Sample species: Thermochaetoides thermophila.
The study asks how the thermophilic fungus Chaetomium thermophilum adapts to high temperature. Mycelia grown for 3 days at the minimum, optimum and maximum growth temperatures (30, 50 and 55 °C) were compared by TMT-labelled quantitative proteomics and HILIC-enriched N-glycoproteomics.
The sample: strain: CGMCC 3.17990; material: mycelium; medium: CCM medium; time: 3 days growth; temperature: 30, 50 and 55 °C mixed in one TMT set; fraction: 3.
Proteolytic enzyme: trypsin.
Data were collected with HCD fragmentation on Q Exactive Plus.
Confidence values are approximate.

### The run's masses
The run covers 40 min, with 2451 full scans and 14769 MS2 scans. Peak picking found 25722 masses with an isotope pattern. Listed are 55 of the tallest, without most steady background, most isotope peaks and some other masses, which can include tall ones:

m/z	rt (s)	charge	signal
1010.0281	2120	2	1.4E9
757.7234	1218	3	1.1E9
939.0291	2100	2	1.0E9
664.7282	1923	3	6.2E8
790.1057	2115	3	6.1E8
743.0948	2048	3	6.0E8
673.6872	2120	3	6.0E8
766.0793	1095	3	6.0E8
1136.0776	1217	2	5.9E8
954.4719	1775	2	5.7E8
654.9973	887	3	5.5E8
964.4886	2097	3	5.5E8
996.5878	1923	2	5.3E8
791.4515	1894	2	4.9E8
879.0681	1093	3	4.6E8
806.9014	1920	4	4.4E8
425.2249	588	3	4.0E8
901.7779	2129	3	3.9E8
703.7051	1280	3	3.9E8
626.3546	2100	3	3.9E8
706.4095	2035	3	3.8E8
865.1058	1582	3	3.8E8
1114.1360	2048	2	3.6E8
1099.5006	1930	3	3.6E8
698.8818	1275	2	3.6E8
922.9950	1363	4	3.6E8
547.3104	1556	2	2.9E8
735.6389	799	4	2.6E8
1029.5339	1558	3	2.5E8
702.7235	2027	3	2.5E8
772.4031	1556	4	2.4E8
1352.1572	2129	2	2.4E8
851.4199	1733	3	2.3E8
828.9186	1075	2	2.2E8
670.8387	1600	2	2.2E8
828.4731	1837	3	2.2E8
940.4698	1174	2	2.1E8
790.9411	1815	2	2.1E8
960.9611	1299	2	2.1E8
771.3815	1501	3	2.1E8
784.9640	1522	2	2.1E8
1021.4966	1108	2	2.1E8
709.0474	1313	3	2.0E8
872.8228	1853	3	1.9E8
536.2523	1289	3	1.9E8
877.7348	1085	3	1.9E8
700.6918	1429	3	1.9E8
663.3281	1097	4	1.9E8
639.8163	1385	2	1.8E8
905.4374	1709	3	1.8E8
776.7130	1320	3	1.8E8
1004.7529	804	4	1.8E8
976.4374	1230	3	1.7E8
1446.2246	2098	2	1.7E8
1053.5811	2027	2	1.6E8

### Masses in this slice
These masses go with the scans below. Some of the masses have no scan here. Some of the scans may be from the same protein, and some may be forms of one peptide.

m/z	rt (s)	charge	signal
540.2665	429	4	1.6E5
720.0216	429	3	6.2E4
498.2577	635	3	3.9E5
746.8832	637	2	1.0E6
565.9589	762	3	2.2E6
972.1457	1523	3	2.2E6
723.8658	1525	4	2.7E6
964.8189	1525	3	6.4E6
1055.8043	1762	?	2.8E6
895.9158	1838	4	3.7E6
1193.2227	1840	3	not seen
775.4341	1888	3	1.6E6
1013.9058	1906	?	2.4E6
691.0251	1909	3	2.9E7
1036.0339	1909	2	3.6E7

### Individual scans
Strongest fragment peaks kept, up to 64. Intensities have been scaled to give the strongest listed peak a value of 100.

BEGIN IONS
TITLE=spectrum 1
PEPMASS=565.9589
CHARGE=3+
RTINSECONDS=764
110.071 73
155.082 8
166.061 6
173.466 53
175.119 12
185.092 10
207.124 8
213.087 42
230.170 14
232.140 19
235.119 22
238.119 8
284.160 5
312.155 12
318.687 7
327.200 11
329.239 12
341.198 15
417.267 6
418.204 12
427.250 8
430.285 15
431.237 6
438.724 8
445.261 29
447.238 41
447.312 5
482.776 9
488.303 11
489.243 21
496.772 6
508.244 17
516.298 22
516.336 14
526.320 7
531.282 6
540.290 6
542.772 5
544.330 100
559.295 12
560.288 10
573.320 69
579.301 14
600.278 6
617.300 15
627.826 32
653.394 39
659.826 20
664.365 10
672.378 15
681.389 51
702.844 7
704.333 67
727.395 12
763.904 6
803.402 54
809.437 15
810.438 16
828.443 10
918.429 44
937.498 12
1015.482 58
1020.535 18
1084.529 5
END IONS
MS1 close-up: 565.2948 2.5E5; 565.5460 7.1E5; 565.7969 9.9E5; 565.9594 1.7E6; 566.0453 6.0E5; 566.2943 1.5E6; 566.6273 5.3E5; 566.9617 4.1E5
Possible peptides:
1. [TMT6plex]-VTNHPDVSQAGEGR (99%)
Protein: Uncharacterized protein (CTHT_0019290, G0S315, Chaetomium thermophilum)
Peaks accounted for:
544.330,b3
110.071,immonium H
704.333,y7
1015.482,y10
803.402,y8
681.389,b4
918.429,y9
213.087,int(PD)
447.238,b6++
653.394,a4
235.119,int(HP)
489.243,y5
232.140,y2
508.244,y10++
430.285,b2
341.198,b4++
617.300,y6
516.336,a3
230.170,tag ion
175.119,y1
329.239,b1
312.155,int(PDV)
418.204,y4
664.365,b4-NH3
185.092,int(PD-CO)
560.288,prec-NH3+++
207.124,int(HP-CO)
438.724,b6-NH3++
526.320,b3-H2O
540.290,b8++
496.772,b7++
531.282,b8-H2O++
600.278,y6-NH3

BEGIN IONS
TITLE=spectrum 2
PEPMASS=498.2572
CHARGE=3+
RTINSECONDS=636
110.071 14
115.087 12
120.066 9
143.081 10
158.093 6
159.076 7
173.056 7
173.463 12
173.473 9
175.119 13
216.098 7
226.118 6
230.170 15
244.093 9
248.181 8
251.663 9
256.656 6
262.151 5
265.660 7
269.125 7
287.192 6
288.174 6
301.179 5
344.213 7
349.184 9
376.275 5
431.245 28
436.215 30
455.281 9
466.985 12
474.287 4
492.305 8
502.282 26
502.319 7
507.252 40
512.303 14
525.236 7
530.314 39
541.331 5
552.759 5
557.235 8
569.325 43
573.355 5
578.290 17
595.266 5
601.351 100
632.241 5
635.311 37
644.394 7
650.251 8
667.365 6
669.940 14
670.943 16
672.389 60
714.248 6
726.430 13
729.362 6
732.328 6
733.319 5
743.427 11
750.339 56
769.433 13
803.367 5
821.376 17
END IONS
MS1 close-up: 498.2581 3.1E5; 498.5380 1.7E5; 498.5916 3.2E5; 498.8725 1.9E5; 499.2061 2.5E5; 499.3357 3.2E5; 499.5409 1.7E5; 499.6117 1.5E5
Possible peptides:
1. [TMT6plex]-NSVAAAN[Deamidated]GAASSSR (99%)
Protein: CDP-diacylglycerol--serine O-phosphatidyltransferase (CTHT_0048810, G0SB42, Chaetomium thermophilum)
Peaks accounted for:
601.351,b4
672.389,b5
750.339,y8
507.252,y5
530.314,b3
635.311,y7
436.215,y4
431.245,b2
821.376,y9
578.290,y6
230.170,tag ion
512.303,b3-H2O
175.119,y1
115.087,int(AA-CO)
743.427,b6
143.081,int(AA)
349.184,y3
244.093,int(AN[Deamidated]G)
502.319,a3
344.213,b1
644.394,a5
159.076,int(AS)
173.056,int(N[Deamidated]G)
158.093,y1-NH3
732.328,y8-H2O
262.151,y2
573.355,a4
803.367,y9-H2O

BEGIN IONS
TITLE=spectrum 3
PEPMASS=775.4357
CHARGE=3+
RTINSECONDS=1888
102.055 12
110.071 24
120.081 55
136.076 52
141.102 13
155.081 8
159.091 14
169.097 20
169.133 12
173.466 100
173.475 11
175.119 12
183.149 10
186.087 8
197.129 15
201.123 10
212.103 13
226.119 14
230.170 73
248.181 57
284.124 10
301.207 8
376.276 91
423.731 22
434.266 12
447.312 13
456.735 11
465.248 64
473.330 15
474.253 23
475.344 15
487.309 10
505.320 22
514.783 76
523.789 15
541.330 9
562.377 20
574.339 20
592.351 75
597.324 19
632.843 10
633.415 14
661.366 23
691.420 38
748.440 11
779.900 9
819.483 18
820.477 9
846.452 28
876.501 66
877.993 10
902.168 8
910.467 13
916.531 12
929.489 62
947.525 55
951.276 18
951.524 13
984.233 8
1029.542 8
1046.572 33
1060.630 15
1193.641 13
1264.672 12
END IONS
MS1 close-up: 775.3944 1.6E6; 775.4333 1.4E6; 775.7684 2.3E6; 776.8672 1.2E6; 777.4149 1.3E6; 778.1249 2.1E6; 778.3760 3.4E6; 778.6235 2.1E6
Possible peptides:
1. [TMT6plex]-ASVSSNATVFAIAGQVSEK[TMT6plex] (99%)
Protein: Xaa-Pro aminopeptidase (CTHT_0021370, G0S3I4, Chaetomium thermophilum)
Peaks accounted for:
376.276,y1
592.351,y3
230.170,tag ion
876.501,y6
929.489,b8-H2O
120.081,immonium F
947.525,y7
691.420,y4
1046.572,b9
846.452,b7
661.366,b5
505.320,y2
574.339,b4
819.483,y5
1060.630,y8
1193.641,b10
1264.672,b11
102.055,immonium E
201.123,int(TV)
487.309,b3
186.087,int(NA)
1029.542,b9-NH3
301.207,b1

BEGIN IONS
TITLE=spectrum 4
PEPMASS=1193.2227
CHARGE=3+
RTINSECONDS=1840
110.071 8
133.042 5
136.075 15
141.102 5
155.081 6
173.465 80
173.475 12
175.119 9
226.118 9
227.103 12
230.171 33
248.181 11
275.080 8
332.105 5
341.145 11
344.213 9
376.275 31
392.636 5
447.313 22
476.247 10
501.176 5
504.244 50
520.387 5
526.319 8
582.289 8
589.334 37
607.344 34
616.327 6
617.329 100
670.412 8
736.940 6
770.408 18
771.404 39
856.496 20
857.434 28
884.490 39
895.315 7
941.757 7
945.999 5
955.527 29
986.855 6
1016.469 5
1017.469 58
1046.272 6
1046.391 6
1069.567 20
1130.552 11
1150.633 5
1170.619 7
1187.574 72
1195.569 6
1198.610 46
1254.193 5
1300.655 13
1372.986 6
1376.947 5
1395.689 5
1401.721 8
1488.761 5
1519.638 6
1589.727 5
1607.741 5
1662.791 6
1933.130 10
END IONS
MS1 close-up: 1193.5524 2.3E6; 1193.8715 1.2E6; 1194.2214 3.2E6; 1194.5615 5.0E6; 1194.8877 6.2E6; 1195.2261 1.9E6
Possible peptides:
1. [TMT6plex]-NC[Carbamidomethyl]IPGIANEPENC[Carbamidomethyl]GYGNSTIGLC[Carbamidomethyl]SYC[Carbamidomethyl]AK[TMT6plex] (99%)
Protein: SH3 domain-containing protein (CTHT_0034660, G0S6E8, Chaetomium thermophilum)
Peaks accounted for:
617.329,b3
1187.574,y8
1017.469,y6
504.244,b2
1198.610,b9
884.490,b6
771.404,b5
589.334,a3
607.344,y3
230.171,tag ion
376.275,y1
955.527,b7
857.434,y5
447.313,y2
856.496,a6
1069.567,b8
770.408,y4
136.075,immonium Y
1300.655,y9
227.103,int(EP)
341.145,int(NEP)
1130.552,y7
476.247,a2
344.213,b1
1401.721,y10
582.289,int(PGIANE)
275.080,int(NC[Carbamidomethyl])
1170.619,a9
155.081,int(PG)
133.042,immonium C(cam)
332.105,int(NC[Carbamidomethyl]G)
501.176,int(PENC[Carbamidomethyl])

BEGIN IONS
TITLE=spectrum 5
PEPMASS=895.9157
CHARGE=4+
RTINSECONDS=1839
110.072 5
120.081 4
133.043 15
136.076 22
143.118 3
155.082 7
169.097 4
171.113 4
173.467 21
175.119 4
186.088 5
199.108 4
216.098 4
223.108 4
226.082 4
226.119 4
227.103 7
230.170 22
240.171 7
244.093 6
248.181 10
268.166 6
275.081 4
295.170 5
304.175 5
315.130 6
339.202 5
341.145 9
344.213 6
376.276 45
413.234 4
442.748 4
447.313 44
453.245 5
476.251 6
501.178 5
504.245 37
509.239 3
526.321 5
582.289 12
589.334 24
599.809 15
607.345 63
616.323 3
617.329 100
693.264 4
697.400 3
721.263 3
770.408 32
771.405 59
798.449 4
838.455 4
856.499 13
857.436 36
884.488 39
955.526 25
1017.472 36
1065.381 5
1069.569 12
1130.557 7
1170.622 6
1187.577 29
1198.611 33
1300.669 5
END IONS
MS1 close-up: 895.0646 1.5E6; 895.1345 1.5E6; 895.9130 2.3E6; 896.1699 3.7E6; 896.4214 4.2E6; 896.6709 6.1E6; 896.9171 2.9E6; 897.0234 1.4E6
Possible peptides:
1. [TMT6plex]-NC[Carbamidomethyl]IPGIANEPEN[Deamidated]C[Carbamidomethyl]GYGNSTIGLC[Carbamidomethyl]SYC[Carbamidomethyl]AK[TMT6plex] at M+2 (40%)
2. [TMT6plex]-NC[Carbamidomethyl]IPGIANEPENC[Carbamidomethyl]GYGN[Deamidated]STIGLC[Carbamidomethyl]SYC[Carbamidomethyl]AK[TMT6plex] at M+2 (35%)
3. [TMT6plex]-NC[Carbamidomethyl]IPGIANEPENC[Carbamidomethyl]GYGNSTIGLC[Carbamidomethyl]SYC[Carbamidomethyl]AK[TMT6plex] at M+3 (15%)
The 1 Da shift has two readings: isotope or deamidation.
Protein: SH3 domain-containing protein (CTHT_0034660, G0S6E8, Chaetomium thermophilum)
Fragments explained for the first candidate:
617.329,b3
607.345,y3
771.405,b5
376.276,y1
447.313,y2
884.488,b6
504.245,b2
857.436,y5
1017.472,y6
1198.611,b9
770.408,y4
1187.577,y8
955.526,b7
589.334,a3
136.076,immonium Y
230.170,tag ion
133.043,immonium C(cam)
1069.569,b8
582.289,int(PGIANE)
341.145,int(NEP)
1130.557,y7
155.082,int(PG)
227.103,int(EP)
1170.622,a9
244.093,int(NE)
315.130,int(ANE)
268.166,int(IPG)
476.251,a2
344.213,b1
453.245,int(PGIAN)
339.202,int(PGIA)
186.088,int(AN)
1300.669,y9
304.175,y3++
171.113,int(GI)
226.082,int(NE-H2O)
199.108,int(EP-CO)
216.098,int(NE-CO)
509.239,y6++
143.118,int(GI-CO)

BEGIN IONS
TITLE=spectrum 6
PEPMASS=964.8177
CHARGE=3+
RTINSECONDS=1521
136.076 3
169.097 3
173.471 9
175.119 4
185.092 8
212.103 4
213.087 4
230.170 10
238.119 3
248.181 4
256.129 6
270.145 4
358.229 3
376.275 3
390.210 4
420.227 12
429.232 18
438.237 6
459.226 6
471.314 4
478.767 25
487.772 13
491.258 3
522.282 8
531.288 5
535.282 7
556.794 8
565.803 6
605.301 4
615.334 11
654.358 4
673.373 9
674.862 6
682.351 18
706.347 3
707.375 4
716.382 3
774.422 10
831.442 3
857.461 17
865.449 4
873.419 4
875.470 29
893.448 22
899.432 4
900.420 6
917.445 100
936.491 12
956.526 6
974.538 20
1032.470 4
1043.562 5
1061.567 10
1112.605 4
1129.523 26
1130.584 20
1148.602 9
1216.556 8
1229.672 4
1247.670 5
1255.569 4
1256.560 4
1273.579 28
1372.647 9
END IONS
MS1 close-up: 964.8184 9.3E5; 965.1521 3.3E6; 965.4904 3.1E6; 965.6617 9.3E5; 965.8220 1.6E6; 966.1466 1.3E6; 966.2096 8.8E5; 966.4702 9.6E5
Possible peptides:
1. [TMT6plex]-QLSDTTVSSVTTAVGSPDPNTNTGTGR (99%)
Protein: Kelch repeat-containing protein (CTHT_0037860, G0S878, Chaetomium thermophilum)
Peaks accounted for:
917.445,y9
875.470,b6
1273.579,y13
1129.523,y11
1130.584,b9-H2O
974.538,b7
857.461,b6-H2O
1061.567,b8
774.422,b5
230.170,tag ion
1148.602,b9
673.373,b4
1372.647,y14
185.092,int(SP)
1216.556,y12
900.420,y9-NH3
956.526,b7-H2O
459.226,y9++
1247.670,b10
1043.562,b8-H2O
1256.560,y13-NH3
390.210,y4
1255.569,y13-H2O
213.087,int(PD)
1032.470,y10
175.119,y1
899.432,y9-H2O
212.103,int(PN)
605.301,y6
471.314,b2
491.258,y5
706.347,y7
358.229,b1

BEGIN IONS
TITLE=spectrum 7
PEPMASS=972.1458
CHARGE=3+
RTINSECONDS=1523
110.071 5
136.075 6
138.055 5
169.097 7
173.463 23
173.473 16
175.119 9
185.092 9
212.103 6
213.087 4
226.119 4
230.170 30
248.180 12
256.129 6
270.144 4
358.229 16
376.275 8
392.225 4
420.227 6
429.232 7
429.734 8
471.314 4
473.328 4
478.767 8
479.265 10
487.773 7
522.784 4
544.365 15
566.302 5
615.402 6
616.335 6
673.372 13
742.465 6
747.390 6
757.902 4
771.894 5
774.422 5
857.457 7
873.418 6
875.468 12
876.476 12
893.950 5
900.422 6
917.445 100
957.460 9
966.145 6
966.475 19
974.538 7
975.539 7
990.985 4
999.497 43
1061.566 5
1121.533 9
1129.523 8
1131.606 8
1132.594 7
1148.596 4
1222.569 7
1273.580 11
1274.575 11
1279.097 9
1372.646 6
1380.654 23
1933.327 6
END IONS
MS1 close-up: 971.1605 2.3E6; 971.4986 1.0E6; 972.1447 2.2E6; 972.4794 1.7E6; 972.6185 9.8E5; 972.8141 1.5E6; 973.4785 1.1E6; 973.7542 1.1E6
Possible peptides: no reliable match

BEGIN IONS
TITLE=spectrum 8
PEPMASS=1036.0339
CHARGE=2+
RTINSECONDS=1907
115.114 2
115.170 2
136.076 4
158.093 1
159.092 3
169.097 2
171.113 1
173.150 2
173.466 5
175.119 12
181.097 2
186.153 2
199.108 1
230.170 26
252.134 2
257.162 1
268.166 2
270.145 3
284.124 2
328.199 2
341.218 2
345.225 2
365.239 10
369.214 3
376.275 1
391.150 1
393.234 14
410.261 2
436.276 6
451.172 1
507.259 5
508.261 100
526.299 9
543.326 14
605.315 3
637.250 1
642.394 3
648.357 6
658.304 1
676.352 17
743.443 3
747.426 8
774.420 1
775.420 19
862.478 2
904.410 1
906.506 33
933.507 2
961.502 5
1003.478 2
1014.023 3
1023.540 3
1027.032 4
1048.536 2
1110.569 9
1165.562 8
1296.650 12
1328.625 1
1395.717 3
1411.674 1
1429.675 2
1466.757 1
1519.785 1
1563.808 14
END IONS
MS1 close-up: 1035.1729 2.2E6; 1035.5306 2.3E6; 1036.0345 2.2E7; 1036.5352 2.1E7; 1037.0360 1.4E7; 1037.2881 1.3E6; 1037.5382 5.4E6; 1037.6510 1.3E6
Possible peptides:
1. [TMT6plex]-YDPAVWSN[Deamidated]YTVPTAVR at M+2 (85%)
2. [TMT6plex]-YDPAVWSNYTVPTAVR at M+3 (5%)
The 1 Da shift has two readings: isotope or deamidation.
Protein: Kelch repeat-containing protein (CTHT_0037860, G0S878, Chaetomium thermophilum)
Fragments explained for the first candidate:
508.261,b2
906.506,y8
230.170,tag ion
775.420,b5
676.352,b4
543.326,y5
393.234,b1
175.119,y1
365.239,a1
526.299,y5-NH3
747.426,a5
648.357,a4
961.502,b6
136.076,immonium Y
642.394,y6
159.092,immonium W
605.315,b3
743.443,y7
270.145,int(PTA)
369.214,int(VPTA)
284.124,int(DPA)
345.225,y3
169.097,int(PA)
252.134,int(PTA-H2O)
933.507,a6
268.166,int(PAV)
1048.536,b7
328.199,y3-NH3
181.097,int(PT-H2O)
171.113,int(AV)
199.108,int(PT)
158.093,y1-NH3
257.162,y2-NH3

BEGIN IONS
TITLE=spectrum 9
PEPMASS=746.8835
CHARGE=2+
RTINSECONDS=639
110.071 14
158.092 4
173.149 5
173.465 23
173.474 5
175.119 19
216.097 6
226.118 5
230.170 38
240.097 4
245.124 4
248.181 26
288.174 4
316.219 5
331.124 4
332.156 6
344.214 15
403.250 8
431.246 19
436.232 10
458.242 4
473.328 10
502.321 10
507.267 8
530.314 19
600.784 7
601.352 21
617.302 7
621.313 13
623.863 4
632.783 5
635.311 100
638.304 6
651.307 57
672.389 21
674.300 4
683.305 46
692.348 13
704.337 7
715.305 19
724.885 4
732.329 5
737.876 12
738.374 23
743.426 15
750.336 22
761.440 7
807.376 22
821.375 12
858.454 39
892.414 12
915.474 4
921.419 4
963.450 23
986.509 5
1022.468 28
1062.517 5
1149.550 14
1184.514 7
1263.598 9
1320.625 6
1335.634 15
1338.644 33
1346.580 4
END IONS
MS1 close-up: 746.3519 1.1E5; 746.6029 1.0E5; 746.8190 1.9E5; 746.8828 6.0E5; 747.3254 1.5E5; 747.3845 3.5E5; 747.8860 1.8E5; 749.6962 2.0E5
Same neutral mass as scan 2, at another charge and at about the same time. Shared peaks include that scan's b3, b4, b5, b6, y1, y7, y8 and y9.
Possible peptides:
1. [TMT6plex]-NSVAAAN[Deamidated]GAASSSR (99%)
Protein: CDP-diacylglycerol--serine O-phosphatidyltransferase (CTHT_0048810, G0SB42, Chaetomium thermophilum)
Peaks accounted for:
635.311,y7
858.454,b7
230.170,tag ion
738.374,prec-NH3++
963.450,y11
750.336,y8
672.389,b5
601.352,b4
530.314,b3
431.246,b2
175.119,y1
344.214,b1
743.426,b6
1149.550,y13
892.414,y10
737.876,prec-H2O++
821.375,y9
502.321,a3
403.250,a2
617.302,y7-H2O
332.156,y3-NH3
986.509,b9
732.329,y8-H2O
1062.517,y12
316.219,a1
158.092,y1-NH3
245.124,y2-NH3
915.474,b8

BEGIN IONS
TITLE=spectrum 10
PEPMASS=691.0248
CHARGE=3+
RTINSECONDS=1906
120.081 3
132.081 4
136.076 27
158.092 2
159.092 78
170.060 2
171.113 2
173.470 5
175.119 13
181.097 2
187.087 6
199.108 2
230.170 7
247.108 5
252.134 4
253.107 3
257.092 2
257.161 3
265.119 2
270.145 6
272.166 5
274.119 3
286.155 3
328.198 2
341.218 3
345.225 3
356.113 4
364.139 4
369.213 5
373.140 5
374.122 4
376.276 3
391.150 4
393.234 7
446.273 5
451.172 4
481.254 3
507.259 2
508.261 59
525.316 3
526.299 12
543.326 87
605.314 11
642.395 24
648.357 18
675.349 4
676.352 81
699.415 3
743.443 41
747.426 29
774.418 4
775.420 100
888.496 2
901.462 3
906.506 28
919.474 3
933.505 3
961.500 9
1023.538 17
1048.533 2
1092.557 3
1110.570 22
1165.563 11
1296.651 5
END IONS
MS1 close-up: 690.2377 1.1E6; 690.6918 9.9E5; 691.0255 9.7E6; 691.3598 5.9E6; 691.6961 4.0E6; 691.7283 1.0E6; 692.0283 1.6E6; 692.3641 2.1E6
Possible peptides:
1. [TMT6plex]-YDPAVWSN[Deamidated]YTVPTAVR at M+2 (75%)
2. [TMT6plex]-YDPAVWSNYTVPTAVR at M+3 (15%)
The 1 Da shift has two readings: isotope or deamidation.
Protein: Kelch repeat-containing protein (CTHT_0037860, G0S878, Chaetomium thermophilum)
Fragments explained for the first candidate:
775.420,b5
543.326,y5
676.352,b4
159.092,immonium W
508.261,b2
743.443,y7
747.426,a5
906.506,y8
136.076,immonium Y
642.395,y6
648.357,a4
175.119,y1
526.299,y5-NH3
605.314,b3
961.500,b6
393.234,b1
230.170,tag ion
270.145,int(PTA)
247.108,int(YT-H2O)
369.213,int(VPTA)
446.273,y4
272.166,y5++
252.134,int(PTA-H2O)
525.316,y5-H2O
274.119,int(WS)
345.225,y3
286.155,int(VW)
933.505,a6
257.161,y2-NH3
328.198,y3-NH3
1048.533,b7
171.113,int(AV)
199.108,int(PT)
888.496,y8-H2O
265.119,int(YT)
181.097,int(PT-H2O)
158.092,y1-NH3

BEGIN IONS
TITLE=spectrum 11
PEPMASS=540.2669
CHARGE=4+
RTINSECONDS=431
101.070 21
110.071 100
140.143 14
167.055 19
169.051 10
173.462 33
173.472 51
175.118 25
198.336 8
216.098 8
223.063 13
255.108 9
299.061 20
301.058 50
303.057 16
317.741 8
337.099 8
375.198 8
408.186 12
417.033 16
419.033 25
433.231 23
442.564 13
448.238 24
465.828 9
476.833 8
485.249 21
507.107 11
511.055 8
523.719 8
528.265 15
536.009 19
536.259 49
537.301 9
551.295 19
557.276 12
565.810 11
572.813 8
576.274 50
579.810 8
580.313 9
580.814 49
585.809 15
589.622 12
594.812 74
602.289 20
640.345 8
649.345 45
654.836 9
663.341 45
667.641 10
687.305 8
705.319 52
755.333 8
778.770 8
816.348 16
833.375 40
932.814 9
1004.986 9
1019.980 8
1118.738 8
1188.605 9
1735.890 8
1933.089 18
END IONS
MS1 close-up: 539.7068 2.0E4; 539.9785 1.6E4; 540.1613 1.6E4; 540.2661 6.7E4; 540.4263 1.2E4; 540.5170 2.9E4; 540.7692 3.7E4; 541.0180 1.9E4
Possible peptides:
1. [TMT6plex]-SAQRPGTSSSHQESNAER (90%)
Protein: Exocyst complex component Sec8 (CTHT_0061930, G0SE01, Chaetomium thermophilum)
Peaks accounted for:
110.071,immonium H
594.812,b10++
705.319,y6
576.274,y5
663.341,b11++
833.375,y7
175.118,y1
485.249,b12+++
101.070,immonium Q
551.295,b9++
536.009,prec-NH3++++
816.348,y7-NH3
528.265,b13+++
585.809,b10-H2O++
442.564,b11+++
408.186,y7-H2O++
557.276,b14+++
1188.605,b10
654.836,b11-NH3++
375.198,y3
687.305,y6-H2O

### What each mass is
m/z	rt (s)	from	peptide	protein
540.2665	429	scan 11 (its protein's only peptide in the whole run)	[TMT6plex]-SAQRPGTSSSHQESNAER	Exocyst complex component Sec8 (G0SE01) (rests on one peptide)
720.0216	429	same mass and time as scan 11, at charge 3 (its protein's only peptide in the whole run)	[TMT6plex]-SAQRPGTSSSHQESNAER	Exocyst complex component Sec8 (G0SE01) (rests on one peptide)
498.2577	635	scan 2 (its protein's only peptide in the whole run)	[TMT6plex]-NSVAAAN[Deamidated]GAASSSR	CDP-diacylglycerol--serine O-phosphatidyltransferase (G0SB42) (rests on one peptide)
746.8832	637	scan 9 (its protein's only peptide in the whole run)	[TMT6plex]-NSVAAAN[Deamidated]GAASSSR	CDP-diacylglycerol--serine O-phosphatidyltransferase (G0SB42) (rests on one peptide)
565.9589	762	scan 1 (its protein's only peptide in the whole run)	[TMT6plex]-VTNHPDVSQAGEGR	Uncharacterized protein (G0S315) (rests on one peptide)
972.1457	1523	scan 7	unassigned	-
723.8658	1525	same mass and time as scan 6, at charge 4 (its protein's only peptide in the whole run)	[TMT6plex]-QLSDTTVSSVTTAVGSPDPNTNTGTGR	Kelch repeat-containing protein (G0S878) (rests on one peptide)
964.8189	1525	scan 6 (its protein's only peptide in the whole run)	[TMT6plex]-QLSDTTVSSVTTAVGSPDPNTNTGTGR	Kelch repeat-containing protein (G0S878) (rests on one peptide)
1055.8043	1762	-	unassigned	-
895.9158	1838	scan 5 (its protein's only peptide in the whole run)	[TMT6plex]-NC[Carbamidomethyl]IPGIANEPEN[Deamidated]C[Carbamidomethyl]GYGNSTIGLC[Carbamidomethyl]SYC[Carbamidomethyl]AK[TMT6plex] at M+2 (uncertain)	SH3 domain-containing protein (G0S6E8) (rests on one peptide)
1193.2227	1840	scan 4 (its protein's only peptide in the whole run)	[TMT6plex]-NC[Carbamidomethyl]IPGIANEPENC[Carbamidomethyl]GYGNSTIGLC[Carbamidomethyl]SYC[Carbamidomethyl]AK[TMT6plex]	SH3 domain-containing protein (G0S6E8) (rests on one peptide)
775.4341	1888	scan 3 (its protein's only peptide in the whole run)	[TMT6plex]-ASVSSNATVFAIAGQVSEK[TMT6plex]	Xaa-Pro aminopeptidase (G0S3I4) (rests on one peptide)
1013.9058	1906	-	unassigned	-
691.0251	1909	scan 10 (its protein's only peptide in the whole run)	[TMT6plex]-YDPAVWSN[Deamidated]YTVPTAVR at M+2 (uncertain)	Kelch repeat-containing protein (G0S878) (rests on one peptide)
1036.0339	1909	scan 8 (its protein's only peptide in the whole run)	[TMT6plex]-YDPAVWSN[Deamidated]YTVPTAVR at M+2	Kelch repeat-containing protein (G0S878) (rests on one peptide)

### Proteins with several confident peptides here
- Scans 6, 8 and 10: 2 peptides of Kelch repeat-containing protein (CTHT_0037860, G0S878, Chaetomium thermophilum). These scans cover residues 435-450 and 781-807 of its 874 residues.